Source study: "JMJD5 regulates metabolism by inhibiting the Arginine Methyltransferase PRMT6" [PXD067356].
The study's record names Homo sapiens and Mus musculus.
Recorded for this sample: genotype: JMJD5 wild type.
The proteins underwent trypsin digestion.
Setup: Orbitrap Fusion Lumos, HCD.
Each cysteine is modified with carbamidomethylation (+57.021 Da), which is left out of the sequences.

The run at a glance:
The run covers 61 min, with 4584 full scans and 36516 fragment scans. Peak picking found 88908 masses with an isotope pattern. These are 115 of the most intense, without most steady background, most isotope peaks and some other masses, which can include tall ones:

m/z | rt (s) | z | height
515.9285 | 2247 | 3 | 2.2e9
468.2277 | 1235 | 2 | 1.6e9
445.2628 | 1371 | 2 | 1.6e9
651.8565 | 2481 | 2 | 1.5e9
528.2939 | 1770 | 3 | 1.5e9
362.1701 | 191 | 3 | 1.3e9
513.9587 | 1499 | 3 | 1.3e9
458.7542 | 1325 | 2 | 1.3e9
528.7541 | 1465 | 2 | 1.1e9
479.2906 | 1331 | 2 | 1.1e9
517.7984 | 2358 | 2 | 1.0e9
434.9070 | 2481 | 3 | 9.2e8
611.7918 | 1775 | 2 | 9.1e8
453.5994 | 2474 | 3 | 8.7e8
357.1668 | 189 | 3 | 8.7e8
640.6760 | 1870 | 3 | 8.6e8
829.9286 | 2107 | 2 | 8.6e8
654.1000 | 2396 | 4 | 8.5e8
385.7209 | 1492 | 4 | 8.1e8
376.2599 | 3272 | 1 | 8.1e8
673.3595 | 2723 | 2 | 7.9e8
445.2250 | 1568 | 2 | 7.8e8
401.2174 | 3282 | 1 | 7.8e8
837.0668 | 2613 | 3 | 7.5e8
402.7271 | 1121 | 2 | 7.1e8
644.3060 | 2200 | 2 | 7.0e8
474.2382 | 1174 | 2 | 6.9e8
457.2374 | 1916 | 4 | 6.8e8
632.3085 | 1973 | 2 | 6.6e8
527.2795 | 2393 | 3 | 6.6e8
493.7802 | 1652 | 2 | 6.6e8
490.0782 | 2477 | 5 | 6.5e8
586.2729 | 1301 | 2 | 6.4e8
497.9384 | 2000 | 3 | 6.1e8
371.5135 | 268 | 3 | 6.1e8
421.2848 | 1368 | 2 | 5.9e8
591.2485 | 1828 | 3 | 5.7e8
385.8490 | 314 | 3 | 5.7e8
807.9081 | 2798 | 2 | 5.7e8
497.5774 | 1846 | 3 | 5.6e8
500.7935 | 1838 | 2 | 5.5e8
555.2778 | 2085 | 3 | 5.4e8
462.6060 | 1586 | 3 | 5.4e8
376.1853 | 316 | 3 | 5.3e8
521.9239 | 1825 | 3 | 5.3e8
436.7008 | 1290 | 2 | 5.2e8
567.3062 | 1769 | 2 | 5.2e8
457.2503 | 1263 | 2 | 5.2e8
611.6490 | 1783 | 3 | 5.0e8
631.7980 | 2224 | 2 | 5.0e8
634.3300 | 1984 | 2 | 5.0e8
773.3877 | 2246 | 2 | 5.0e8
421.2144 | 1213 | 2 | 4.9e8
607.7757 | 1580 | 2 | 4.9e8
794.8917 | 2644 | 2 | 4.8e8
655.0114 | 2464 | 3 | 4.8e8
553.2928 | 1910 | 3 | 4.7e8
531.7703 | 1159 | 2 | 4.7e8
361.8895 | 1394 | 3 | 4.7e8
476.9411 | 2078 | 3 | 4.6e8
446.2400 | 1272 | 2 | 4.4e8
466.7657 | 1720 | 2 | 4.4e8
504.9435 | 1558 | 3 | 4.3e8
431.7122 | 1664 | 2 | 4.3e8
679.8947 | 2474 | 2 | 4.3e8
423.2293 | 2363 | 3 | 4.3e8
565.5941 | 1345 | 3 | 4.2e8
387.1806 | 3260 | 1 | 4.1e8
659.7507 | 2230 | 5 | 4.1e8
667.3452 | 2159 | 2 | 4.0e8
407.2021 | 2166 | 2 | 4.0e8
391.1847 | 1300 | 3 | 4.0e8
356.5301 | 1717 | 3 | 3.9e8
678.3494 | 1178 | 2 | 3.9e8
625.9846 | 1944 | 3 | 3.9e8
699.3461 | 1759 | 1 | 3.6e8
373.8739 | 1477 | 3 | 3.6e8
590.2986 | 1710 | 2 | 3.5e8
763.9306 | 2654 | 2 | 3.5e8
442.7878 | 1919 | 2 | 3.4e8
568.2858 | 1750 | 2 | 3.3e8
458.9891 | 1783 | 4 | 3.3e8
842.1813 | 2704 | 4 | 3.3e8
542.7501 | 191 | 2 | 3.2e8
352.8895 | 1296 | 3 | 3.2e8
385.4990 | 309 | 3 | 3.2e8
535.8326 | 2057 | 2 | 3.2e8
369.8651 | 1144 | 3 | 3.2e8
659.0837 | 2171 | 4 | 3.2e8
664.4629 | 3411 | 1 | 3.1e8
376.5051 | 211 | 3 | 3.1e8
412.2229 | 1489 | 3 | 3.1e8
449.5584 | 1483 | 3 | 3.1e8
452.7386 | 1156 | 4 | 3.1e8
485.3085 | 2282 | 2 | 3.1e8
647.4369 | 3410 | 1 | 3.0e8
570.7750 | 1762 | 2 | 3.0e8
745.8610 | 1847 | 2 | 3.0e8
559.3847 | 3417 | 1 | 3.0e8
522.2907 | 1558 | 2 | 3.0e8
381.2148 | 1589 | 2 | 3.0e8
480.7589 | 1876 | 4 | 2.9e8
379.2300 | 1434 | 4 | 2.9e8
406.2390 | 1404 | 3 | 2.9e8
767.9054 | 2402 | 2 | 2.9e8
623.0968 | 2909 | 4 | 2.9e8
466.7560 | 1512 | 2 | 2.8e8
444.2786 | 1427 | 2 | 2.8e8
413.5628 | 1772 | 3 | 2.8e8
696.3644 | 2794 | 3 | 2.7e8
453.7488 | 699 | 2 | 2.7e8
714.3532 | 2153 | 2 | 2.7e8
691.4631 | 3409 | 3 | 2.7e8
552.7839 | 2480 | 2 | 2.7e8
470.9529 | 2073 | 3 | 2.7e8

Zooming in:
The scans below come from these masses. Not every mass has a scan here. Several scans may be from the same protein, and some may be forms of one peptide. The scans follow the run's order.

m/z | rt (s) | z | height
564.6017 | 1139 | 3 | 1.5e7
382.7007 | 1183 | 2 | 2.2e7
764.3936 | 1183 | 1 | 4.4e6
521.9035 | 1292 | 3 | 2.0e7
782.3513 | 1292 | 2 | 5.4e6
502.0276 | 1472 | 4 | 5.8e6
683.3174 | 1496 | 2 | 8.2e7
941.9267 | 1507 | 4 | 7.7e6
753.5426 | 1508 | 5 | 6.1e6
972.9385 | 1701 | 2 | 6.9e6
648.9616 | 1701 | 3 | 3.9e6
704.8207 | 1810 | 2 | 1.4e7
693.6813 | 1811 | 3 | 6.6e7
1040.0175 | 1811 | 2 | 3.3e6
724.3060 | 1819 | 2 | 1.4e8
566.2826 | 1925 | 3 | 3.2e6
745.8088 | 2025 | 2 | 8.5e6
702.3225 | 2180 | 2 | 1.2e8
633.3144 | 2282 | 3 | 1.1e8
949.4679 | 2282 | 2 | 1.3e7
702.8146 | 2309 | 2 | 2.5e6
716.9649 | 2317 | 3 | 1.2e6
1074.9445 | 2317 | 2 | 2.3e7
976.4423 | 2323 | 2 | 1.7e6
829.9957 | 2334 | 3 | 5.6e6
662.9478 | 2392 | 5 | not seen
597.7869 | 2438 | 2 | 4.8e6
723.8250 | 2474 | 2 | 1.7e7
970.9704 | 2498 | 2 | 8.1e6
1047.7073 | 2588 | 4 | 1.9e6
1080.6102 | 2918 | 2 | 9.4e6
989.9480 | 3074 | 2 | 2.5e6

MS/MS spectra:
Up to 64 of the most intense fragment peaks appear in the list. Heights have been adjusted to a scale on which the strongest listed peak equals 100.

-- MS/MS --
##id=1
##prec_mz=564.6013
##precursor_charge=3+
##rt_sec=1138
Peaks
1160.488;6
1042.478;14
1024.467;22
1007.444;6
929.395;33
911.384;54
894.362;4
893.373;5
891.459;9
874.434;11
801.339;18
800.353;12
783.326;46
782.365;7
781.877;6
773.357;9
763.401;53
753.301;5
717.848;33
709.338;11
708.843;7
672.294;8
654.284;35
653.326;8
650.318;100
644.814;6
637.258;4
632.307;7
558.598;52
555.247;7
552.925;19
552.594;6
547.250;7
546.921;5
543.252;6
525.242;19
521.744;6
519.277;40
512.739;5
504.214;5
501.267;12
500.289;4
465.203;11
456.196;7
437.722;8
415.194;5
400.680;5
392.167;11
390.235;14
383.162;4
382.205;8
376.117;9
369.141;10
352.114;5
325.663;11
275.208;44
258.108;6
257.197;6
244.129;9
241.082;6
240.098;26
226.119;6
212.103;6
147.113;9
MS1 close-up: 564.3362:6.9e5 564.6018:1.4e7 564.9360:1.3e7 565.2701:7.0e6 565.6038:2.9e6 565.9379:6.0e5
ID: EQEREEQLMEDKK
Estimated confidence: high
Alternatives: nothing close
Peak labels: 147.113 (y1), 275.208 (y2), 390.235 (y3), 519.277 (y4), 650.318 (y5), 325.663 (y5^2), 763.401 (y6), 382.205 (y6^2), 891.459 (y7), 653.326 (y10^2), 717.848 (y11^2), 781.877 (y12^2), 258.108 (b2), 543.252 (b4), 672.294 (b5), 801.339 (b6), 929.395 (b7), 465.203 (b7^2), 1042.478 (b8), 521.744 (b8^2), 257.197 (y2-H2O), 501.267 (y4-H2O), 632.307 (y5-H2O), 874.434 (y7-NH3), 437.722 (y7-NH3^2), 644.814 (y10-NH3^2), 708.843 (y11-H2O^2), 709.338 (y11-NH3^2), 240.098 (b2-H2O), 241.082 (b2-NH3), 369.141 (b3-H2O), 525.242 (b4-H2O), 654.284 (b5-H2O), 783.326 (b6-H2O), 392.167 (b6-H2O^2), 911.384 (b7-H2O), 456.196 (b7-H2O^2), 1024.467 (b8-H2O), 512.739 (b8-H2O^2), 558.598 (precursor-H2O^3), 244.129 (int DK), 376.117 (int MED), 415.194 (int ERE), 504.214 (int MEDK)

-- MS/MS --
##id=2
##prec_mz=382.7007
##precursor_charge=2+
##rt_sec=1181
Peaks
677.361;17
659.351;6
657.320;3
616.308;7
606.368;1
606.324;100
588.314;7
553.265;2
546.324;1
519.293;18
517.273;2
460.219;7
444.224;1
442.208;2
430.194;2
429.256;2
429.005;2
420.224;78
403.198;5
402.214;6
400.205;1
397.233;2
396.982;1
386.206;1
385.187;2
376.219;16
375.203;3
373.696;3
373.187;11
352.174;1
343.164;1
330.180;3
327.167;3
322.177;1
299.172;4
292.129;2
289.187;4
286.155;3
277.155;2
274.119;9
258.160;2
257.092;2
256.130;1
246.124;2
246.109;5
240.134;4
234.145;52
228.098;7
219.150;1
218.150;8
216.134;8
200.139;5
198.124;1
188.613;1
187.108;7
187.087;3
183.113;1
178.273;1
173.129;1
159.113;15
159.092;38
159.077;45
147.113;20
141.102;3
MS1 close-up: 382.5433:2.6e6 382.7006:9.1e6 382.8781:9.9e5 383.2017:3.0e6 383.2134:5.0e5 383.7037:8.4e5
ID: SASVWSK
Estimated confidence: high
Alternatives: nothing close
Peak labels: 147.113 (y1), 234.145 (y2), 420.224 (y3), 519.293 (y4), 606.324 (y5), 677.361 (y6), 159.077 (b2), 246.109 (b3), 216.134 (y2-H2O), 402.214 (y3-H2O), 403.198 (y3-NH3), 588.314 (y5-H2O), 659.351 (y6-H2O), 330.180 (y6-H2O^2), 228.098 (b3-H2O), 327.167 (b4-H2O), 373.696 (precursor-H2O^2), 159.113 (int SV-CO), 187.108 (int SV), 246.124 (int WS-CO), 258.160 (int VW-CO), 274.119 (int WS), 286.155 (int VW), 373.187 (int SVW), 444.224 (int ASVW), 460.219 (int SVWS), 159.092 (immonium W)

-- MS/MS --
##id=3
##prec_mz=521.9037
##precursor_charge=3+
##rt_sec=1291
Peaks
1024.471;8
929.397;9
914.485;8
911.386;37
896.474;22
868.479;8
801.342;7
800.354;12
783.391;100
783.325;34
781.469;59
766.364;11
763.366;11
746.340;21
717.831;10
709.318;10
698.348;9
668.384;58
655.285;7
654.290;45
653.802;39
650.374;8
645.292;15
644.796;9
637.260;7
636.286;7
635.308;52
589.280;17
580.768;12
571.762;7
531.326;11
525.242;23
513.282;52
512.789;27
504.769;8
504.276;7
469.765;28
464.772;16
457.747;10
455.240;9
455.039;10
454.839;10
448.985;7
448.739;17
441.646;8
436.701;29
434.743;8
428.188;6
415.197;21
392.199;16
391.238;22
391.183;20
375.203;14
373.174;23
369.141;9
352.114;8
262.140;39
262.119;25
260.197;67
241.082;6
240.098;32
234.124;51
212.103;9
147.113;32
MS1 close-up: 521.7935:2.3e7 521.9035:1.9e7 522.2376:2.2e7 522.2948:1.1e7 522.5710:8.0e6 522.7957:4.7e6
Compared with scan 1, the neutral mass is about 128.09 Da lighter. Recurring here: that scan's b6, b7 and y1. Moved by the same mass, divided by the ion's charge: that scan's y3 to 262.140 (y2 here), y4 to 391.183 (y3 here), y6 to 635.308 (y5 here), y7 to 763.366 (y6 here), y10^2 to 589.280 (y9^2 here).
ID: EQEREEQLMEDK
Estimated confidence: high
Alternatives: nothing close
Peak labels: 147.113 (y1), 262.140 (y2), 391.183 (y3), 635.308 (y5), 763.366 (y6), 589.280 (y9^2), 653.802 (y10^2), 717.831 (y11^2), 801.342 (b6), 929.397 (b7), 373.174 (y3-H2O), 746.340 (y6-NH3), 580.768 (y9-NH3^2), 644.796 (y10-H2O^2), 645.292 (y10-NH3^2), 709.318 (y11-NH3^2), 240.098 (b2-H2O), 241.082 (b2-NH3), 369.141 (b3-H2O), 525.242 (b4-H2O), 654.290 (b5-H2O), 783.325 (b6-H2O), 911.386 (b7-H2O), 1024.471 (b8-H2O), 415.197 (int ERE)
Probable second peptide in the scan: NFLHRDIK/2 at m/z 521.79, with 260.197 (y2), 262.119 (b2), 375.203 (b3), 531.326 (y4), 668.384 (y5), 781.469 (y6), 783.391 (b6), 896.474 (b7)

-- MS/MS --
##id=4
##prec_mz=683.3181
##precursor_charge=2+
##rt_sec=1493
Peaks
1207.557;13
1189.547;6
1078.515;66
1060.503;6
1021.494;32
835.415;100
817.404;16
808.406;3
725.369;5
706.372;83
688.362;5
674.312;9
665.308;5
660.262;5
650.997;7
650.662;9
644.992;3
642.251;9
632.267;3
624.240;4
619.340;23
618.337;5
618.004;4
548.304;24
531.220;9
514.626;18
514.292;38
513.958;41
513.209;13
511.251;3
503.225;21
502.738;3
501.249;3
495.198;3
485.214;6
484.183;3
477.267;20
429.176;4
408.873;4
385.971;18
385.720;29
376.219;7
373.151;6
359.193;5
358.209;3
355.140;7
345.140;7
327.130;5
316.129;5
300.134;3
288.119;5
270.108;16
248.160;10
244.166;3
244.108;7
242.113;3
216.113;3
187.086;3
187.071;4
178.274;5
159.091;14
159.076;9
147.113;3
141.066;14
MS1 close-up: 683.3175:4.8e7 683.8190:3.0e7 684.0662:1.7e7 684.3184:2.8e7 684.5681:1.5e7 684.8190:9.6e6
ID: GTEGWESAATQTK
Estimated confidence: high
Alternatives: nothing close
Peak labels: 147.113 (y1), 248.160 (y2), 376.219 (y3), 477.267 (y4), 548.304 (y5), 619.340 (y6), 706.372 (y7), 835.415 (y8), 1021.494 (y9), 511.251 (y9^2), 1078.515 (y10), 1207.557 (y11), 159.076 (b2), 288.119 (b3), 345.140 (b4), 531.220 (b5), 660.262 (b6), 358.209 (y3-H2O), 359.193 (y3-NH3), 688.362 (y7-H2O), 817.404 (y8-H2O), 502.738 (y9-NH3^2), 1060.503 (y10-H2O), 1189.547 (y11-H2O), 141.066 (b2-H2O), 270.108 (b3-H2O), 327.130 (b4-H2O), 513.209 (b5-H2O), 642.251 (b6-H2O), 503.225 (a5), 632.267 (a6), 674.312 (precursor-H2O^2), 187.071 (int EG), 216.113 (int GW-CO), 244.108 (int GW), 316.129 (int WE), 355.140 (int EGW-H2O), 373.151 (int EGW), 159.091 (immonium W)

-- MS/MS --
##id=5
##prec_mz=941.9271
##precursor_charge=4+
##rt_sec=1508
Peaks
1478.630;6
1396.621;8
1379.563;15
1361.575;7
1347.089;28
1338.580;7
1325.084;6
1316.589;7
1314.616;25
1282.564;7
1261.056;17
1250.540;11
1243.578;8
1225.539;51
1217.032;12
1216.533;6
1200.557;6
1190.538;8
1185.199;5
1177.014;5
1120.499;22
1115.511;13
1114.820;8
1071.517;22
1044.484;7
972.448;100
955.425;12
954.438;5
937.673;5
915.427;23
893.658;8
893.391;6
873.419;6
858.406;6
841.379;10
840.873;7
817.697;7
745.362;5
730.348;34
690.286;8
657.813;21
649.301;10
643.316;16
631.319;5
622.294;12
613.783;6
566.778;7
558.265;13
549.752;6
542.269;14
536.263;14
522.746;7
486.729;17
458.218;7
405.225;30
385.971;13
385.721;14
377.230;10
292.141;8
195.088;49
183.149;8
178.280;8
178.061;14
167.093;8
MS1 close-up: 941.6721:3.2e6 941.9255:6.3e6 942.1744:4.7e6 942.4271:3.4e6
ID: GHPLPENQGNAQAPCWGRSSSSTGSEVGGQSTGSNHK selected as M+1
Estimated confidence: high
Alternatives: nothing close
Peak labels: 542.269 (y5), 643.316 (y6), 730.348 (y7), 858.406 (y8), 915.427 (y9), 458.218 (y9^2), 972.448 (y10), 486.729 (y10^2), 1071.517 (y11), 536.263 (y11^2), 1200.557 (y12), 1177.014 (y23^2), 1225.539 (y24^2), 1261.056 (y25^2), 1325.084 (y26^2), 1120.499 (y33^3), 1190.538 (y35^3), 195.088 (b2), 292.141 (b3), 405.225 (b4), 631.319 (b6), 745.362 (b7), 873.419 (b8), 1044.484 (b10), 522.746 (b10^2), 558.265 (b11^2), 1243.578 (b12), 622.294 (b12^2), 1314.616 (b13), 657.813 (b13^2), 1282.564 (b25^2), 1347.089 (b26^2), 1396.621 (b27^2), 841.379 (y8-NH3), 954.438 (y10-H2O), 955.425 (y10-NH3), 1216.533 (y24-H2O^2), 1217.032 (y24-NH3^2), 549.752 (b11-NH3^2), 613.783 (b12-NH3^2), 649.301 (b13-NH3^2), 1338.580 (b26-NH3^2), 167.093 (a2), 377.230 (a4)

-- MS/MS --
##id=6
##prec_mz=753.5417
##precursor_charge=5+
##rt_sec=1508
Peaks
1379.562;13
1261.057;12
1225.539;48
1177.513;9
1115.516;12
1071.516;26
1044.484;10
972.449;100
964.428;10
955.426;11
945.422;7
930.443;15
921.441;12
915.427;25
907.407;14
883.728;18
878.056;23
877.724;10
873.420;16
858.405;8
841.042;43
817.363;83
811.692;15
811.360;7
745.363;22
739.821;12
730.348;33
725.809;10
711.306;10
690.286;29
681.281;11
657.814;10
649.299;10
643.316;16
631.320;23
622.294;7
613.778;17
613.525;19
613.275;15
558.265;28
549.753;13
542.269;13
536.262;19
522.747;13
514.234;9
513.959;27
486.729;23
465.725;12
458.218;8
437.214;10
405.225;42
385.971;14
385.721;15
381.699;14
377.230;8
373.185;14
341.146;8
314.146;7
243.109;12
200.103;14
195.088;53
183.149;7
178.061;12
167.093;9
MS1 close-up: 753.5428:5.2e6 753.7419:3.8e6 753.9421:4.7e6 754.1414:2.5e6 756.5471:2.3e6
ID: GHPLPENQGNAQAPCWGRSSSSTGSEVGGQSTGSNHK
Estimated confidence: fairly high
Alternatives: nothing close
Peak labels: 542.269 (y5), 643.316 (y6), 730.348 (y7), 858.405 (y8), 915.427 (y9), 458.218 (y9^2), 972.449 (y10), 486.729 (y10^2), 1071.516 (y11), 536.262 (y11^2), 1225.539 (y24^2), 817.363 (y24^3), 1261.057 (y25^2), 841.042 (y25^3), 883.728 (y26^3), 907.407 (y27^3), 945.422 (y28^3), 964.428 (y29^3), 195.088 (b2), 405.225 (b4), 631.320 (b6), 745.363 (b7), 373.185 (b7^2), 873.420 (b8), 437.214 (b8^2), 930.443 (b9), 465.725 (b9^2), 1044.484 (b10), 522.747 (b10^2), 1115.516 (b11), 558.265 (b11^2), 622.294 (b12^2), 657.814 (b13^2), 955.426 (y10-NH3), 514.234 (b10-NH3^2), 549.753 (b11-NH3^2), 613.778 (b12-NH3^2), 649.299 (b13-NH3^2), 167.093 (a2), 377.230 (a4), 200.103 (int AQ), 243.109 (int NQ), 314.146 (int NAQ), 341.146 (int PEN)

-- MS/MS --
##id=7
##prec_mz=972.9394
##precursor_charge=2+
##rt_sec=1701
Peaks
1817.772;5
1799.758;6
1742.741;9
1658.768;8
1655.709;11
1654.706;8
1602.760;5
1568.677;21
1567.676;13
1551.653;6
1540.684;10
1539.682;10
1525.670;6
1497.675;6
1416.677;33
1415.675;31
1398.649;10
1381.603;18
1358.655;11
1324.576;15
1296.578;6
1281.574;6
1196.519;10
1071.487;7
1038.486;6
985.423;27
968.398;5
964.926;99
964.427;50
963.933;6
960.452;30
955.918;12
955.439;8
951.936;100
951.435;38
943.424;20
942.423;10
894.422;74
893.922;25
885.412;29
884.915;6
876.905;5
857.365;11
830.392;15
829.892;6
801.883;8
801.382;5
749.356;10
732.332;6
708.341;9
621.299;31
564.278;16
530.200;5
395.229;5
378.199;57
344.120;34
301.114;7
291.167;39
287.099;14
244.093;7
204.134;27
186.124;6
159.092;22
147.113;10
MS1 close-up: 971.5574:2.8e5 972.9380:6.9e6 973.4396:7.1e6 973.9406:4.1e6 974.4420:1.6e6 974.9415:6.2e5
ID: [Carbamyl]-DQGWGGGRQPNQGWSSGK
Estimated confidence: fairly high
Alternatives: nothing close
Peak labels: 147.113 (y1), 204.134 (y2), 291.167 (y3), 378.199 (y4), 564.278 (y5), 621.299 (y6), 749.356 (y7), 960.452 (y9), 1358.655 (y13), 1415.675 (y14), 708.341 (y14^2), 801.382 (y15^2), 1658.768 (y16), 829.892 (y16^2), 893.922 (y17^2), 287.099 (b2), 344.120 (b3), 530.200 (b4), 857.365 (b8), 985.423 (b9), 1196.519 (b11), 1324.576 (b12), 1381.603 (b13), 1567.676 (b14), 1654.706 (b15), 186.124 (y2-H2O), 732.332 (y7-NH3), 943.424 (y9-NH3), 1071.487 (y10-NH3), 1398.649 (y14-NH3), 884.915 (y17-H2O^2), 885.412 (y17-NH3^2), 968.398 (b9-NH3), 1296.578 (a12), 1539.682 (a14), 963.933 (precursor-H2O^2), 964.427 (precursor-NH3^2), 159.092 (immonium W), 801.883 (y15^2 13C), 964.926 (precursor-NH3^2 13C), 1416.677 (y14 13C), 1540.684 (a14 13C), 1568.677 (b14 13C), 1655.709 (b15 13C)

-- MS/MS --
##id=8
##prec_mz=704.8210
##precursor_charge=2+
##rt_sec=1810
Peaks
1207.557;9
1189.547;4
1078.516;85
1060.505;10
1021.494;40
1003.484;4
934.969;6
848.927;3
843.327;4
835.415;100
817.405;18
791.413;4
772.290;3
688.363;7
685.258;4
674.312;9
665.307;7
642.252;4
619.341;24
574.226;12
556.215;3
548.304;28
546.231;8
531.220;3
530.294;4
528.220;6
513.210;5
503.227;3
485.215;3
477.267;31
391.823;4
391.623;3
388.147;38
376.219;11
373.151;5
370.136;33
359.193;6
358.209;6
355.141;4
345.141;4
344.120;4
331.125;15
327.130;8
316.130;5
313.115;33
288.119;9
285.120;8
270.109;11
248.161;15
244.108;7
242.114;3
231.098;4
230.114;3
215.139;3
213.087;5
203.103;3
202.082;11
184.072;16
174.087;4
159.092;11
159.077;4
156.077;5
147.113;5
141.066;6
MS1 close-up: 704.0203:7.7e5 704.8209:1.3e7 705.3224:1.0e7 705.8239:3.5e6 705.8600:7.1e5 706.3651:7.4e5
Relative to scan 4, the neutral mass is about 43.01 Da heavier. Shared peaks include scan 4's y3, y4, y5, y6, y8, y9, y10 and y11. Moved by the same mass: scan 4's b2 to 202.082, b3 to 331.125, b4 to 388.147, b5 to 574.226.
ID: [Carbamyl]-GTEGWESAATQTK
Estimated confidence: fairly high
Alternatives: nothing close
Peak labels: 147.113 (y1), 248.161 (y2), 376.219 (y3), 477.267 (y4), 548.304 (y5), 619.341 (y6), 835.415 (y8), 1021.494 (y9), 1078.516 (y10), 1207.557 (y11), 202.082 (b2), 331.125 (b3), 388.147 (b4), 574.226 (b5), 358.209 (y3-H2O), 359.193 (y3-NH3), 530.294 (y5-H2O), 688.363 (y7-H2O), 817.405 (y8-H2O), 1003.484 (y9-H2O), 1060.505 (y10-H2O), 1189.547 (y11-H2O), 184.072 (b2-H2O), 313.115 (b3-H2O), 370.136 (b4-H2O), 556.215 (b5-H2O), 685.258 (b6-H2O), 772.290 (b7-H2O), 843.327 (b8-H2O), 174.087 (a2), 546.231 (a5), 141.066 (int SA-H2O), 159.077 (int SA), 203.103 (int TE-CO), 213.087 (int TE-H2O), 230.114 (int TQ), 231.098 (int TE), 244.108 (int GW), 270.109 (int TEG-H2O), 288.119 (int TEG), 316.130 (int WE), 355.141 (int EGW-H2O), 373.151 (int EGW), 159.092 (immonium W)

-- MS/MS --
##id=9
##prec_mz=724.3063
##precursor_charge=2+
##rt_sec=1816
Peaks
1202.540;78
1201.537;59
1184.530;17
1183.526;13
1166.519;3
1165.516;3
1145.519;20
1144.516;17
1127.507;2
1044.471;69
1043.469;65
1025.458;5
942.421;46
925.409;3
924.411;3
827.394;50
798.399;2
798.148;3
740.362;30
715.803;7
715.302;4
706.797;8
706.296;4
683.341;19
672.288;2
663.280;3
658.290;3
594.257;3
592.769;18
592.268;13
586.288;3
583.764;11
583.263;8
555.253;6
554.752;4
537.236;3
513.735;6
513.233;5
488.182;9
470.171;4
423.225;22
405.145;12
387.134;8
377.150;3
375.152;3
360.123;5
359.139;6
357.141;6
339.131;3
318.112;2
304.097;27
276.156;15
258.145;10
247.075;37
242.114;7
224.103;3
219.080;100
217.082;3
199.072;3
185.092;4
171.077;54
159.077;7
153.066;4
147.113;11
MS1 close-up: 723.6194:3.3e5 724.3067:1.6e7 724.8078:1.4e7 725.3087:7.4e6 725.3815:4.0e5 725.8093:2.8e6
ID: DMGTTDSGPYFEK
Estimated confidence: high
Alternatives: nothing close
Peak labels: 147.113 (y1), 276.156 (y2), 423.225 (y3), 586.288 (y4), 683.341 (y5), 740.362 (y6), 827.394 (y7), 942.421 (y8), 1043.469 (y9), 1144.516 (y10), 1201.537 (y11), 247.075 (b2), 304.097 (b3), 405.145 (b4), 258.145 (y2-H2O), 924.411 (y8-H2O), 1025.458 (y9-H2O), 513.233 (y9-H2O^2), 1183.526 (y11-H2O), 592.268 (y11-H2O^2), 387.134 (b4-H2O), 488.182 (b5-H2O), 219.080 (a2), 377.150 (a4), 715.302 (precursor-H2O^2), 159.077 (int GT), 199.072 (int TD-H2O), 217.082 (int TD), 224.103 (int SGP-H2O), 242.114 (int SGP), 357.141 (int DSGP), 375.152 (int GTTD), 537.236 (int PYFE), 513.735 (y9-H2O^2 13C), 592.769 (y11-H2O^2 13C), 925.409 (y8-H2O 13C), 1044.471 (y9 13C), 1145.519 (y10 13C), 1184.530 (y11-H2O 13C), 1202.540 (y11 13C)

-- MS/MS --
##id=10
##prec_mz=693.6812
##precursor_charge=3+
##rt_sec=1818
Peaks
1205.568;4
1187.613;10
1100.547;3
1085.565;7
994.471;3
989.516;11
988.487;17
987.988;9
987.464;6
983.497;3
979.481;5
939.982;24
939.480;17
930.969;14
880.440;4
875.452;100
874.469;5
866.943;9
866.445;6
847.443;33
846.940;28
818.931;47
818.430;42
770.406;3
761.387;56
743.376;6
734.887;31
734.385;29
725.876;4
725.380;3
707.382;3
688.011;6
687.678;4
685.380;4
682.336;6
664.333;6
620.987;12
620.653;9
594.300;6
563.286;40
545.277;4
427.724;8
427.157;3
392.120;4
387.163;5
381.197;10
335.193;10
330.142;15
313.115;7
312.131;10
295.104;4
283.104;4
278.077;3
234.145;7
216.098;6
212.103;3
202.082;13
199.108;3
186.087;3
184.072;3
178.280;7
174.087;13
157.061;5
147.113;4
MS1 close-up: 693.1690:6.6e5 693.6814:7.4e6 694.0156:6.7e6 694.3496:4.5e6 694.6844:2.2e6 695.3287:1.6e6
ID: NSQGGPAPREPNLPTPMTSK
Estimated confidence: high
Alternatives: nothing close
Peak labels: 147.113 (y1), 234.145 (y2), 335.193 (y3), 563.286 (y5), 664.333 (y6), 761.387 (y7), 381.197 (y7^2), 874.469 (y8), 1085.565 (y10), 734.385 (y13^2), 818.430 (y15^2), 846.940 (y16^2), 875.452 (y17^2), 939.480 (y18^2), 202.082 (b2), 330.142 (b3), 387.163 (b4), 994.471 (b10), 1205.568 (b12), 545.277 (y5-H2O), 743.376 (y7-H2O), 725.380 (y13-H2O^2), 725.876 (y13-NH3^2), 866.445 (y17-H2O^2), 866.943 (y17-NH3^2), 930.969 (y18-NH3^2), 184.072 (b2-H2O), 312.131 (b3-H2O), 313.115 (b3-NH3), 427.157 (b5-NH3), 174.087 (a2), 687.678 (precursor-H2O^3), 688.011 (precursor-NH3^3), 186.087 (int QG), 199.108 (int PT), 212.103 (int PN), 216.098 (int SQ), 594.300 (int PREPN), 707.382 (int PREPNL), 734.887 (y13^2 13C), 818.931 (y15^2 13C), 847.443 (y16^2 13C), 939.982 (y18^2 13C)

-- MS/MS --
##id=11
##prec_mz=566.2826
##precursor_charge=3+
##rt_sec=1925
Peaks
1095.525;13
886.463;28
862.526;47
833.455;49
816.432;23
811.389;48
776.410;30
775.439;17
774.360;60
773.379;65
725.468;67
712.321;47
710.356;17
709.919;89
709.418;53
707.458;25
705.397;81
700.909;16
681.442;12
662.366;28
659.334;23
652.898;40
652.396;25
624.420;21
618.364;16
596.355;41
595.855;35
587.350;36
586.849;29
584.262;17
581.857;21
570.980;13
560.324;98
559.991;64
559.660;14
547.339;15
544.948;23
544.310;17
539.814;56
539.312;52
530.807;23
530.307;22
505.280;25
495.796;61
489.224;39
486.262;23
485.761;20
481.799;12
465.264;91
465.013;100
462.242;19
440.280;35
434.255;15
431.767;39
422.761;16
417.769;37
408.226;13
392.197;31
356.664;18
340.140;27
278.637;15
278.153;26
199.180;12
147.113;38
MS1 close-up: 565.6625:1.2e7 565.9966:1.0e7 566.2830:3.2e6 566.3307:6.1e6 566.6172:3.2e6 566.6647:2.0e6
ID: RAM[Oxidation]NLGDFNDIMRK
Estimated confidence: fairly high
Alternatives: nothing close
Peak labels: 147.113 (y1), 434.255 (y3), 547.339 (y4), 662.366 (y5), 776.410 (y6), 462.242 (y7^2), 1095.525 (y9), 489.224 (b4), 659.334 (b6), 774.360 (b7), 530.307 (y4-NH3), 710.356 (b7-CH4SO), 544.948 (precursor-CH4SO^3)
Probable second peptide in the scan: ILRQLTHQSIINMK/3 at m/z 565.66, with 278.153 (y2), 392.197 (y3), 505.280 (y4), 618.364 (y5), 624.420 (b5), 705.397 (y6), 725.468 (b6), 833.455 (y7), 862.526 (b7)

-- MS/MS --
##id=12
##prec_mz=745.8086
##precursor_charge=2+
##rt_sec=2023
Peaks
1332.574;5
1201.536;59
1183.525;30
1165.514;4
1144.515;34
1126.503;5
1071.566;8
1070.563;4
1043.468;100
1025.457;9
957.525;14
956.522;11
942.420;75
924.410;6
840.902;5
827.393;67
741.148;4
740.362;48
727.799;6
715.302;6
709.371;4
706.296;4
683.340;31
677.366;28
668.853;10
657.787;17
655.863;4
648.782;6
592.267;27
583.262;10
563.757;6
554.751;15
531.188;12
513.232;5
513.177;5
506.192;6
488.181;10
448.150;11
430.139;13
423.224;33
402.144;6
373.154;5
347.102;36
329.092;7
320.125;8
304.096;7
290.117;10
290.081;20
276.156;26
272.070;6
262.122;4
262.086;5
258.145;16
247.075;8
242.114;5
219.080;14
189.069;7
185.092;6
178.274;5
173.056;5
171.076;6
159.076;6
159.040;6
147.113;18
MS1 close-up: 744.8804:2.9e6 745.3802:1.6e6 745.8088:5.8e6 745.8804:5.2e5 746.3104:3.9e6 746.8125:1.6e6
Relative to scan 9, the neutral mass is about 43.00 Da heavier. The peaks in common include scan 9's y3, y5, y6, y7, y8, y9, y10 and y11. Shifted by that mass: scan 9's b2 to 290.081, b3 to 347.102, b4 to 448.150.
ID: [Carbamyl]-DMGTTDSGPYFEK
Estimated confidence: fairly high
Alternatives: nothing close
Peak labels: 147.113 (y1), 276.156 (y2), 423.224 (y3), 683.340 (y5), 740.362 (y6), 827.393 (y7), 942.420 (y8), 1043.468 (y9), 1144.515 (y10), 1201.536 (y11), 1332.574 (y12), 159.040 (b1), 290.081 (b2), 347.102 (b3), 448.150 (b4), 258.145 (y2-H2O), 924.410 (y8-H2O), 1025.457 (y9-H2O), 513.232 (y9-H2O^2), 1126.503 (y10-H2O), 563.757 (y10-H2O^2), 1183.525 (y11-H2O), 592.267 (y11-H2O^2), 657.787 (y12-H2O^2), 272.070 (b2-H2O), 329.092 (b3-H2O), 430.139 (b4-H2O), 531.188 (b5-H2O), 262.086 (a2), 159.076 (int GT), 189.069 (int MG), 242.114 (int SGP), 290.117 (int MGT)

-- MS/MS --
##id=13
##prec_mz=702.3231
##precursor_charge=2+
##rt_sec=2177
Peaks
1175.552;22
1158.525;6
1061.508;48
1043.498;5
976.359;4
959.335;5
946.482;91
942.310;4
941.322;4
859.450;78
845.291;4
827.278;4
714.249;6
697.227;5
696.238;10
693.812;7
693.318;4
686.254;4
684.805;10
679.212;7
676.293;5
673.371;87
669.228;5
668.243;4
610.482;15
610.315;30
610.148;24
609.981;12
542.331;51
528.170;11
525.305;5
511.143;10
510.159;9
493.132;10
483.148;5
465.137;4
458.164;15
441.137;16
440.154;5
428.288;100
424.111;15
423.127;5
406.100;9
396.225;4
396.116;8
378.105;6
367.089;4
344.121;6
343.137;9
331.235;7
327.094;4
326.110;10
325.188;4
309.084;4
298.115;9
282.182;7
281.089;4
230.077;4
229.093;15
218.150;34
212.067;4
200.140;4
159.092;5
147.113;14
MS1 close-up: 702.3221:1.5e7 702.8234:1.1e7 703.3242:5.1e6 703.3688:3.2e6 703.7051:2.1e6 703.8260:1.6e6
ID: GGNNDSWMNPLAK
Estimated confidence: high
Alternatives: nothing close
Peak labels: 147.113 (y1), 218.150 (y2), 331.235 (y3), 428.288 (y4), 542.331 (y5), 673.371 (y6), 859.450 (y7), 946.482 (y8), 1061.508 (y9), 1175.552 (y10), 229.093 (b3), 343.137 (b4), 458.164 (b5), 976.359 (b9), 200.140 (y2-H2O), 525.305 (y5-NH3), 1043.498 (y9-H2O), 1158.525 (y10-NH3), 212.067 (b3-NH3), 326.110 (b4-NH3), 440.154 (b5-H2O), 441.137 (b5-NH3), 528.170 (b6-NH3), 714.249 (b7-NH3), 845.291 (b8-NH3), 959.335 (b9-NH3), 693.318 (precursor-H2O^2), 693.812 (precursor-NH3^2), 230.077 (int ND), 282.182 (int PLA), 325.188 (int NPL), 344.121 (int NND), 396.225 (int NPLA), 159.092 (immonium W)

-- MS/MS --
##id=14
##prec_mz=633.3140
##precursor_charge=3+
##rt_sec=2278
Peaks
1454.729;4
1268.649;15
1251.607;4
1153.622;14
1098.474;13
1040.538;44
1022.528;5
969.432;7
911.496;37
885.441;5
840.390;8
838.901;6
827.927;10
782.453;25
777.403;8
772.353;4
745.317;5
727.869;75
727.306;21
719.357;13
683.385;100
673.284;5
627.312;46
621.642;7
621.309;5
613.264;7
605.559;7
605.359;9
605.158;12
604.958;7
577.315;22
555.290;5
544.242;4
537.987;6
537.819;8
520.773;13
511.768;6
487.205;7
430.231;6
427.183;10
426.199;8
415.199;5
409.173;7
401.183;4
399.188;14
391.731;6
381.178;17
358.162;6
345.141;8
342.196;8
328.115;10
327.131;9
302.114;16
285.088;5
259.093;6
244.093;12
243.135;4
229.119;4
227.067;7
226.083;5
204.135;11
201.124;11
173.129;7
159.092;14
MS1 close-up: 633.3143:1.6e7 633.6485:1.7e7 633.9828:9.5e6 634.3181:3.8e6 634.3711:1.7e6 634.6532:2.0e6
ID: QDTVWDIEEVPRPEGK
Estimated confidence: high
Alternatives: nothing close
Peak labels: 204.135 (y2), 430.231 (y4), 683.385 (y6), 342.196 (y6^2), 782.453 (y7), 391.731 (y7^2), 911.496 (y8), 1040.538 (y9), 520.773 (y9^2), 1153.622 (y10), 577.315 (y10^2), 1268.649 (y11), 1454.729 (y12), 727.869 (y12^2), 777.403 (y13^2), 827.927 (y14^2), 885.441 (y15^2), 244.093 (b2), 345.141 (b3), 745.317 (b6), 1022.528 (y9-H2O), 511.768 (y9-H2O^2), 719.357 (y12-NH3^2), 226.083 (b2-H2O), 227.067 (b2-NH3), 327.131 (b3-H2O), 328.115 (b3-NH3), 426.199 (b4-H2O), 427.183 (b4-NH3), 613.264 (b5-NH3), 727.306 (b6-H2O), 840.390 (b7-H2O), 969.432 (b8-H2O), 1098.474 (b9-H2O), 838.901 (b14-H2O^2), 627.312 (precursor-H2O^3), 173.129 (int TV-CO), 201.124 (int TV), 229.119 (int DI), 243.135 (int IE), 259.093 (int EE), 302.114 (int WD), 358.162 (int DIE), 401.183 (int VWD), 415.199 (int WDI), 487.205 (int DIEE), 544.242 (int WDIE), 159.092 (immonium W)

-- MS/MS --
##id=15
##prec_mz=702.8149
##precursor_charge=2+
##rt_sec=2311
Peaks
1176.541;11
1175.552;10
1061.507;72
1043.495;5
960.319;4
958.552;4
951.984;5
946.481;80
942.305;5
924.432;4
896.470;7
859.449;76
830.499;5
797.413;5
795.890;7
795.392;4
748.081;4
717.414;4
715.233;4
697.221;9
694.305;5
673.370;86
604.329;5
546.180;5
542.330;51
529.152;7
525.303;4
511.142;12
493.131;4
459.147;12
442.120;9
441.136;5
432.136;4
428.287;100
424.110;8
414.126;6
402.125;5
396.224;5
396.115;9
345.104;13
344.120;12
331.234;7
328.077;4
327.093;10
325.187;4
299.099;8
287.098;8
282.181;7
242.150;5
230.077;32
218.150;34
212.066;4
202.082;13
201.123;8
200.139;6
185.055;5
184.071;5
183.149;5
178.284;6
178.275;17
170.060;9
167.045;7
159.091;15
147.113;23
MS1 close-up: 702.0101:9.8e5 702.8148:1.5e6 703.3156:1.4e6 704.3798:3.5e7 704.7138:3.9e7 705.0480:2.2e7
Against scan 13, this peptide measures about 0.98 Da heavier. The peaks in common include scan 13's y3, y4, y5, y6, y7, y8, y9 and y10. Shifted by that mass: that scan's b3 to 230.077, b4 to 344.120, b5 to 459.147.
ID: GGN[Deamidated]NDSWMNPLAK
Estimated confidence: fairly high
Alternatives: nothing close
Peak labels: 147.113 (y1), 218.150 (y2), 331.234 (y3), 428.287 (y4), 542.330 (y5), 673.370 (y6), 859.449 (y7), 946.481 (y8), 1061.507 (y9), 1175.552 (y10), 230.077 (b3), 344.120 (b4), 459.147 (b5), 546.180 (b6), 200.139 (y2-H2O), 201.123 (y2-NH3), 525.303 (y5-NH3), 1043.495 (y9-H2O), 212.066 (b3-H2O), 327.093 (b4-NH3), 441.136 (b5-H2O), 442.120 (b5-NH3), 529.152 (b6-NH3), 715.233 (b7-NH3), 960.319 (b9-NH3), 202.082 (a3), 694.305 (precursor-NH3^2), 282.181 (int PLA), 287.098 (int GN[Deamidated]N), 325.187 (int NPL), 345.104 (int N[Deamidated]ND), 396.224 (int NPLA), 402.125 (int GN[Deamidated]ND), 432.136 (int N[Deamidated]NDS), 159.091 (immonium W)

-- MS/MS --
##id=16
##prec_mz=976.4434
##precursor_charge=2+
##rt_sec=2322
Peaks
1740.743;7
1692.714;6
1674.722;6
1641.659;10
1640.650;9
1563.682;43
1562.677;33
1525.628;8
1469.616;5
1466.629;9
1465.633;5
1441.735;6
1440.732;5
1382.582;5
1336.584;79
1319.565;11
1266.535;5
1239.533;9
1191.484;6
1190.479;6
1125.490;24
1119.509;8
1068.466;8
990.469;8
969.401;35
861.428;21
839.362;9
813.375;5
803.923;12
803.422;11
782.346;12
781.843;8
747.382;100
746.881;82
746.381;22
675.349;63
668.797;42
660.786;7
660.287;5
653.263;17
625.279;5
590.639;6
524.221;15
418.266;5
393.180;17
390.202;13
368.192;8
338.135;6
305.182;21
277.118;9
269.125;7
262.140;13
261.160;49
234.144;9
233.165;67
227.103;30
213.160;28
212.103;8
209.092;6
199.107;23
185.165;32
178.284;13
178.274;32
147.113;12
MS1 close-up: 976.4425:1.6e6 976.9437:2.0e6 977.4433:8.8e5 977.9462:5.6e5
ID: VIVDGSDM[Oxidation]EEWPCIASK
Estimated confidence: high
Alternatives: nothing close
Peak labels: 147.113 (y1), 234.144 (y2), 305.182 (y3), 418.266 (y4), 675.349 (y6), 861.428 (y7), 990.469 (y8), 1119.509 (y9), 1525.628 (y13), 1640.650 (y14), 213.160 (b2), 185.165 (a2), 1641.659 (y14 13C)

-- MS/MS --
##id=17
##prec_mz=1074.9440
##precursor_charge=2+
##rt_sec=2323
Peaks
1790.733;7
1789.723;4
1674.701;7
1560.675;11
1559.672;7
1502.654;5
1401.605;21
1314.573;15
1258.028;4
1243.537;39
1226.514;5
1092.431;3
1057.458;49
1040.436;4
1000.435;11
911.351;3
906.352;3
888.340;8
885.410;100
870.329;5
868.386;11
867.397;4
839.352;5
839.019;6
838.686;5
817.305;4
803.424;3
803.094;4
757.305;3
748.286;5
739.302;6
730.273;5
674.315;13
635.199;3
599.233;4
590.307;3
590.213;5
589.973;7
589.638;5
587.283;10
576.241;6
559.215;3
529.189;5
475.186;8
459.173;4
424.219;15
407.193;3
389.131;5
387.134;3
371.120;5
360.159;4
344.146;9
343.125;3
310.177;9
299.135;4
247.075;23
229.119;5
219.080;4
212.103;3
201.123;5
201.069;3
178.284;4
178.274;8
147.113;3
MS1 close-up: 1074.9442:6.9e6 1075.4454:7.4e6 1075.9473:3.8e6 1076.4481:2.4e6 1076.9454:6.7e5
ID: MDIDDGTSAWGDPNSYNYK
Estimated confidence: high
Alternatives: nothing close
Peak labels: 147.113 (y1), 310.177 (y2), 424.219 (y3), 587.283 (y4), 674.315 (y5), 885.410 (y7), 1000.435 (y8), 1057.458 (y9), 1243.537 (y10), 1314.573 (y11), 1401.605 (y12), 1502.654 (y13), 1559.672 (y14), 1674.701 (y15), 1789.723 (y16), 247.075 (b2), 360.159 (b3), 475.186 (b4), 590.213 (b5), 748.286 (b7), 906.352 (b9), 1092.431 (b10), 407.193 (y3-NH3), 867.397 (y7-H2O), 868.386 (y7-NH3), 1040.436 (y9-NH3), 1226.514 (y10-NH3), 730.273 (b7-H2O), 817.305 (b8-H2O), 888.340 (b9-H2O), 219.080 (a2), 201.123 (int DI-CO), 212.103 (int PN), 229.119 (int DI), 299.135 (int PNS), 344.146 (int DID), 389.131 (int DDGT), 459.173 (int DIDD), 576.241 (int PNSYN), 739.302 (int PNSYNY), 1560.675 (y14 13C), 1790.733 (y16 13C)

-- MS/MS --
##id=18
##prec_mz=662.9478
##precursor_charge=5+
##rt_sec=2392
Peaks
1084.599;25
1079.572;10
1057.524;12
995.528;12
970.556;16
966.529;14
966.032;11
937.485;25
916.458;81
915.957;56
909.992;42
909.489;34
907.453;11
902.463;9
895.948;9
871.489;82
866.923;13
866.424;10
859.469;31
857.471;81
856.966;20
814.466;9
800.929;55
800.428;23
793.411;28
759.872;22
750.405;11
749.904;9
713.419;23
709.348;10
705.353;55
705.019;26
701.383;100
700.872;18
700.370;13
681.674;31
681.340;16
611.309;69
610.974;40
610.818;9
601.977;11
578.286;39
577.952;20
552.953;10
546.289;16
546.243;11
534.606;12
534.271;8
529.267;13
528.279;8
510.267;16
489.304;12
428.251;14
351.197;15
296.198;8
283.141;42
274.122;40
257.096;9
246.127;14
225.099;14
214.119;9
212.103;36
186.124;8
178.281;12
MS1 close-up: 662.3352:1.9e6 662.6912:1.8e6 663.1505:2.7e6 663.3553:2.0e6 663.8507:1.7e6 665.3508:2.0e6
ID: HSPSHPVGPKPHLDN[Deamidated]MVPNALNVGLPDLQTK
Estimated confidence: low
Alternatives: HSPSHPVGPKPHLDNMVPN[Deamidated]ALNVGLPDLQTK (very low); HSPSHPVGPKPHLDNMVPNALNVGLPDLQTK selected as M+1 (very low)
Peak labels under the best match: 489.304 (y4), 701.383 (y6), 351.197 (y6^2), 814.466 (y7), 871.489 (y8), 970.556 (y9), 1084.599 (y10), 225.099 (b2), 546.243 (b5), 534.606 (b15^3), 866.923 (b16^2), 578.286 (b16^3), 916.458 (b17^2), 611.309 (b17^3), 681.674 (b19^3), 1057.524 (b20^2), 705.353 (b20^3), 907.453 (b17-H2O^2), 283.141 (int PNA), 510.267 (int PNALN)

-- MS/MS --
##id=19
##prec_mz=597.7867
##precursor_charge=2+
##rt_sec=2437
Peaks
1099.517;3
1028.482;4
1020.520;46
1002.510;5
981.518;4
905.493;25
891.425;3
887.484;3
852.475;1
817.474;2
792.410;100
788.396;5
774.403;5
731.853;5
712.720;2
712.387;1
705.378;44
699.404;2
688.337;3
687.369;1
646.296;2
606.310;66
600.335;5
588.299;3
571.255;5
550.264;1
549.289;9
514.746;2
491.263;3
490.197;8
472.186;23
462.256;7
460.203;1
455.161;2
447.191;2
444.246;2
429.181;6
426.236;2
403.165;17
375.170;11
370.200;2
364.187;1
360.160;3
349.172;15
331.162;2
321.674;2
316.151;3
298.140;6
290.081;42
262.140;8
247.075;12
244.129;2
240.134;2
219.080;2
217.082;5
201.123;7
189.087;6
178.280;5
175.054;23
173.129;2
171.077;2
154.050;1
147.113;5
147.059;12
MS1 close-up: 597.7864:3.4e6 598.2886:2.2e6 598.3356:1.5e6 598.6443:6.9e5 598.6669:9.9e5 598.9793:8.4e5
ID: [Carbamyl]-MDLSVGSLSDK
Estimated confidence: fairly high
Alternatives: nothing close
Peak labels: 147.113 (y1), 262.140 (y2), 349.172 (y3), 462.256 (y4), 549.289 (y5), 606.310 (y6), 705.378 (y7), 792.410 (y8), 905.493 (y9), 1020.520 (y10), 175.054 (b1), 290.081 (b2), 403.165 (b3), 490.197 (b4), 244.129 (y2-H2O), 331.162 (y3-H2O), 444.246 (y4-H2O), 588.299 (y6-H2O), 687.369 (y7-H2O), 774.403 (y8-H2O), 887.484 (y9-H2O), 1002.510 (y10-H2O), 472.186 (b4-H2O), 571.255 (b5-H2O), 147.059 (a1), 375.170 (a3), 173.129 (int LS-CO), 201.123 (int LS), 298.140 (int DLS-H2O), 316.151 (int DLS)

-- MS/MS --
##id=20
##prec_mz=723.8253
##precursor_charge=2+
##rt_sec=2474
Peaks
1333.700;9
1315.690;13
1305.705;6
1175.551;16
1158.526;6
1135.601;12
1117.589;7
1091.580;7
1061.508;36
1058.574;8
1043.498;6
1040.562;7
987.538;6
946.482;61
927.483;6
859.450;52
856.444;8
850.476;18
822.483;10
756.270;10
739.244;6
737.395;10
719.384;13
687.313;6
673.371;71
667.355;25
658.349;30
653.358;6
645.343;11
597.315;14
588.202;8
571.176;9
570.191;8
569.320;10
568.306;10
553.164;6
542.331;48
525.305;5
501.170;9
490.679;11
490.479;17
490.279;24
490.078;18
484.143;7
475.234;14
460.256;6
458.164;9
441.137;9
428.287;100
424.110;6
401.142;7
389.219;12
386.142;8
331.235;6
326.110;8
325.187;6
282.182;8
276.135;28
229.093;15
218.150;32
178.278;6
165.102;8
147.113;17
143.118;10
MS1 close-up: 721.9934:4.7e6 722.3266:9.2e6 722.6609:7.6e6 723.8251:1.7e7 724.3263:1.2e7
Relative to scan 13, this peptide measures about 43.00 Da heavier. Shared peaks include scan 13's y3, y4, y5, y6, y7, y8, y9 and y10. Moved by the same mass: that scan's b4 to 386.142, b5 to 501.170.
ID: [Carbamyl]-GGNNDSWMNPLAK
Estimated confidence: fairly high
Alternatives: nothing close
Peak labels: 147.113 (y1), 218.150 (y2), 331.235 (y3), 428.287 (y4), 542.331 (y5), 673.371 (y6), 859.450 (y7), 946.482 (y8), 1061.508 (y9), 1175.551 (y10), 386.142 (b4), 501.170 (b5), 588.202 (b6), 525.305 (y5-NH3), 1043.498 (y9-H2O), 1158.526 (y10-NH3), 484.143 (b5-NH3), 570.191 (b6-H2O), 571.176 (b6-NH3), 756.270 (b7-H2O), 229.093 (int NN), 282.182 (int PLA), 325.187 (int NPL), 401.142 (int GNND)

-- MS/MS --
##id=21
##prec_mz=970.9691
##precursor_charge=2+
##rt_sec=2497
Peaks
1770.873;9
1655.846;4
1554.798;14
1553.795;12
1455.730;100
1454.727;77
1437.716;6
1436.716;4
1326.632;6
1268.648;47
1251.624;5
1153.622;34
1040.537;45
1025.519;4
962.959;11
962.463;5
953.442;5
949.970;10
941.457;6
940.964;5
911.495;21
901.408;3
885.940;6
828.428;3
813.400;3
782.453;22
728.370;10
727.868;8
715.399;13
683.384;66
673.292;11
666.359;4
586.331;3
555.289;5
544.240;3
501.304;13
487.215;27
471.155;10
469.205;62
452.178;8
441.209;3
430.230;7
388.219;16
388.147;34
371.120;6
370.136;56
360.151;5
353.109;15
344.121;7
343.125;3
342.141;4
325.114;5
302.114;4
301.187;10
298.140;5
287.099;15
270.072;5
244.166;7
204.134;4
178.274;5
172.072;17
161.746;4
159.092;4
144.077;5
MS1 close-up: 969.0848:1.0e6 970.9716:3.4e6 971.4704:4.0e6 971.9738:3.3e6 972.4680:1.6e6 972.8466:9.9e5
Against scan 14, this peptide measures about 43.00 Da heavier. Recurring here: that scan's y6, y7, y8, y9, y10, y11, y12 and y12^2. Moved by the same mass: that scan's b2 to 287.099, b3 to 388.147.
ID: [Carbamyl]-QDTVWDIEEVPRPEGK
Estimated confidence: fairly high
Alternatives: nothing close
Peak labels: 204.134 (y2), 430.230 (y4), 586.331 (y5), 683.384 (y6), 782.453 (y7), 911.495 (y8), 1040.537 (y9), 1153.622 (y10), 1268.648 (y11), 1454.727 (y12), 727.868 (y12^2), 1553.795 (y13), 172.072 (b1), 287.099 (b2), 388.147 (b3), 487.215 (b4), 673.292 (b5), 901.408 (b7), 666.359 (y6-NH3), 1251.624 (y11-NH3), 1436.716 (y12-H2O), 270.072 (b2-NH3), 370.136 (b3-H2O), 371.120 (b3-NH3), 469.205 (b4-H2O), 144.077 (a1), 360.151 (a3), 962.463 (precursor-NH3^2), 302.114 (int WD), 544.240 (int WDIE), 159.092 (immonium W), 728.370 (y12^2 13C), 962.959 (precursor-NH3^2 13C), 1437.716 (y12-H2O 13C), 1455.730 (y12 13C), 1554.798 (y13 13C)

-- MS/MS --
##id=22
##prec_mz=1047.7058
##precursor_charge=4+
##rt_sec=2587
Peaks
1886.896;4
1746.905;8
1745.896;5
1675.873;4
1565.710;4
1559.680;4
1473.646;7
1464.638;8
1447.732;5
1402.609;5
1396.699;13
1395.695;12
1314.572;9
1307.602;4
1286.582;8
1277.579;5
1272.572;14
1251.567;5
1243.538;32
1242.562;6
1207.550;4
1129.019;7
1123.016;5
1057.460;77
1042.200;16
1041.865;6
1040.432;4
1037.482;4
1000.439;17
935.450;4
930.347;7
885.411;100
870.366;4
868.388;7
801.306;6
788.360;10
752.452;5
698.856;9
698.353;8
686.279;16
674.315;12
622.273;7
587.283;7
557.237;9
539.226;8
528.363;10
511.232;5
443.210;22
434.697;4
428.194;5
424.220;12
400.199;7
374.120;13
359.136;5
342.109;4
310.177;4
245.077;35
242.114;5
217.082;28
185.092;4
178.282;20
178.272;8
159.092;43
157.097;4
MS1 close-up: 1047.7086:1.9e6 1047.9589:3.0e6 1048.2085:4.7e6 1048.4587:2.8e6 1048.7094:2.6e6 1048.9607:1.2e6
Relative to scan 17, the neutral mass is about 2038.92 Da heavier. Shared peaks include that scan's y4, y5, y7, y8, y9, y10, y11 and y14.
ID: DEEPSGWEEPSPQSISRKMDIDDGTSAWGDPNSYNYK
Estimated confidence: fairly high
Alternatives: nothing close
Peak labels: 310.177 (y2), 424.220 (y3), 587.283 (y4), 674.315 (y5), 788.360 (y6), 885.411 (y7), 443.210 (y7^2), 1000.439 (y8), 1057.460 (y9), 1243.538 (y10), 622.273 (y10^2), 1314.572 (y11), 1559.680 (y14), 245.077 (b2), 374.120 (b3), 801.306 (b7), 930.347 (b8), 868.388 (y7-NH3), 434.697 (y7-NH3^2), 1040.432 (y9-NH3), 1464.638 (b27-NH3^2), 217.082 (a2), 157.097 (int PS-CO), 185.092 (int PS), 242.114 (int PSG), 359.136 (int WGD), 428.194 (int PSGW), 557.237 (int PSGWE), 686.279 (int PSGWEE), 159.092 (immonium W)

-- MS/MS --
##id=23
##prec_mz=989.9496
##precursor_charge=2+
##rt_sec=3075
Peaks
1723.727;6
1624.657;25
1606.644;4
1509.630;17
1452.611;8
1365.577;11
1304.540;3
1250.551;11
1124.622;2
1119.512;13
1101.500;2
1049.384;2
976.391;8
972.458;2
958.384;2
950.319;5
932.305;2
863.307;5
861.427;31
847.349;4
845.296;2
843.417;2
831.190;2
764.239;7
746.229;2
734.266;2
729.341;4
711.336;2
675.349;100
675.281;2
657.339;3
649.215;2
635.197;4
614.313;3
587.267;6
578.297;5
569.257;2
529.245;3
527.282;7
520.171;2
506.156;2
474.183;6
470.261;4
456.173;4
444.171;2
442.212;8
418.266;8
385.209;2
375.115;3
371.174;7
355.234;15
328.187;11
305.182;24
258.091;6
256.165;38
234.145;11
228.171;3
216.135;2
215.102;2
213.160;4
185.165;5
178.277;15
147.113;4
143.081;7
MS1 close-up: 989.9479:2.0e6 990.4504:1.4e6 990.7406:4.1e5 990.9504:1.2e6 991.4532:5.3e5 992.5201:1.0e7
Against scan 16, this peptide measures about 27.01 Da heavier. Shared peaks include that scan's y1, y2, y3, y4, y6, y7 and y9.
ID: [Carbamyl]-VIVDGSDMEEWPCIASK
Estimated confidence: fairly high
Alternatives: nothing close
Peak labels: 147.113 (y1), 234.145 (y2), 305.182 (y3), 418.266 (y4), 578.297 (y5), 675.349 (y6), 861.427 (y7), 1119.512 (y9), 1250.551 (y10), 1365.577 (y11), 1452.611 (y12), 1509.630 (y13), 1624.657 (y14), 1723.727 (y15), 143.081 (b1), 256.165 (b2), 355.234 (b3), 470.261 (b4), 527.282 (b5), 614.313 (b6), 729.341 (b7), 1304.540 (b11), 216.135 (y2-H2O), 657.339 (y6-H2O), 843.417 (y7-H2O), 972.458 (y8-H2O), 1101.500 (y9-H2O), 1606.644 (y14-H2O), 711.336 (b7-H2O), 228.171 (a2), 185.165 (int IV-CO), 213.160 (int IV), 215.102 (int VD), 258.091 (int PC), 328.187 (int IVD), 371.174 (int PCI), 375.115 (int DGSD), 385.209 (int IVDG), 442.212 (int PCIA), 444.171 (int WPC), 529.245 (int PCIAS)

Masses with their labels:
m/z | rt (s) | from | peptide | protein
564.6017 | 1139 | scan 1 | EQEREEQLMEDKK | TNRC6B
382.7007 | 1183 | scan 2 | SASVWSK | TNRC6B
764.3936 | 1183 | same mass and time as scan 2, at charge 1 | SASVWSK | TNRC6B
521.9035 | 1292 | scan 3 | EQEREEQLMEDK | TNRC6B
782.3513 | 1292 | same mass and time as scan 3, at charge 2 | EQEREEQLMEDK | TNRC6B
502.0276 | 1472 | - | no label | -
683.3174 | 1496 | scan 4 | GTEGWESAATQTK | TNRC6B
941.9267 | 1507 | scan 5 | GHPLPENQGNAQAPCWGRSSSSTGSEVGGQSTGSNHK selected as M+1 | TNRC6B
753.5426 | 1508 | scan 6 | GHPLPENQGNAQAPCWGRSSSSTGSEVGGQSTGSNHK | TNRC6B
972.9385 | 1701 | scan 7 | [Carbamyl]-DQGWGGGRQPNQGWSSGK | TNRC6B
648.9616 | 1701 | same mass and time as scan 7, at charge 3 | [Carbamyl]-DQGWGGGRQPNQGWSSGK | TNRC6B
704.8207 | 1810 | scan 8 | [Carbamyl]-GTEGWESAATQTK | TNRC6B
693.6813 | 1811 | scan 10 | NSQGGPAPREPNLPTPMTSK | TNRC6B
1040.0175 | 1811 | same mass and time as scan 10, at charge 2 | NSQGGPAPREPNLPTPMTSK | TNRC6B
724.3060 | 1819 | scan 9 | DMGTTDSGPYFEK | TNRC6B
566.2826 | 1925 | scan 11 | RAM[Oxidation]NLGDFNDIMRK | TNRC6B
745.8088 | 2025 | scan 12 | [Carbamyl]-DMGTTDSGPYFEK | TNRC6B
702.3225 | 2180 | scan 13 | GGNNDSWMNPLAK | TNRC6B
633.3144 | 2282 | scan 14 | QDTVWDIEEVPRPEGK | TNRC6B
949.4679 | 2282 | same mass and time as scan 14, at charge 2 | QDTVWDIEEVPRPEGK | TNRC6B
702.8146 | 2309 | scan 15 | GGN[Deamidated]NDSWMNPLAK | TNRC6B
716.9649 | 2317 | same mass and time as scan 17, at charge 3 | MDIDDGTSAWGDPNSYNYK | TNRC6B
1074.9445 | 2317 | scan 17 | MDIDDGTSAWGDPNSYNYK | TNRC6B
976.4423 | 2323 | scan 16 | VIVDGSDM[Oxidation]EEWPCIASK | TNRC6B
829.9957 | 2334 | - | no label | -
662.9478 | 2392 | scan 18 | HSPSHPVGPKPHLDN[Deamidated]MVPNALNVGLPDLQTK (uncertain) | TNRC6B, if the peptide is right
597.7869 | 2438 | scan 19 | [Carbamyl]-MDLSVGSLSDK | TNRC6B
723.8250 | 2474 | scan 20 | [Carbamyl]-GGNNDSWMNPLAK | TNRC6B
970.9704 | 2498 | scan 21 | [Carbamyl]-QDTVWDIEEVPRPEGK | TNRC6B
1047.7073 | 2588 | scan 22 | DEEPSGWEEPSPQSISRKMDIDDGTSAWGDPNSYNYK | TNRC6B
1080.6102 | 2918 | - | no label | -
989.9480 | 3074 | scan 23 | [Carbamyl]-VIVDGSDMEEWPCIASK | TNRC6B

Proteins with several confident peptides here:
- Scans 1, 2, 3, 4, 5, 6, 7, 8, 9, 10, 11, 12, 13, 14, 15, 16, 17, 19, 20, 21, 22 and 23: 15 peptides of Trinucleotide repeat-containing gene 6B protein (TNRC6B, Q9UPQ9). These scans cover residues 5-17, 190-206, 543-579, 630-645, 649-661, 729-746, 869-905, 913-939, 1052-1064, 1083-1093, 1100-1113 and 1125-1137 of its 1833 residues. Scan 18 may belong here too.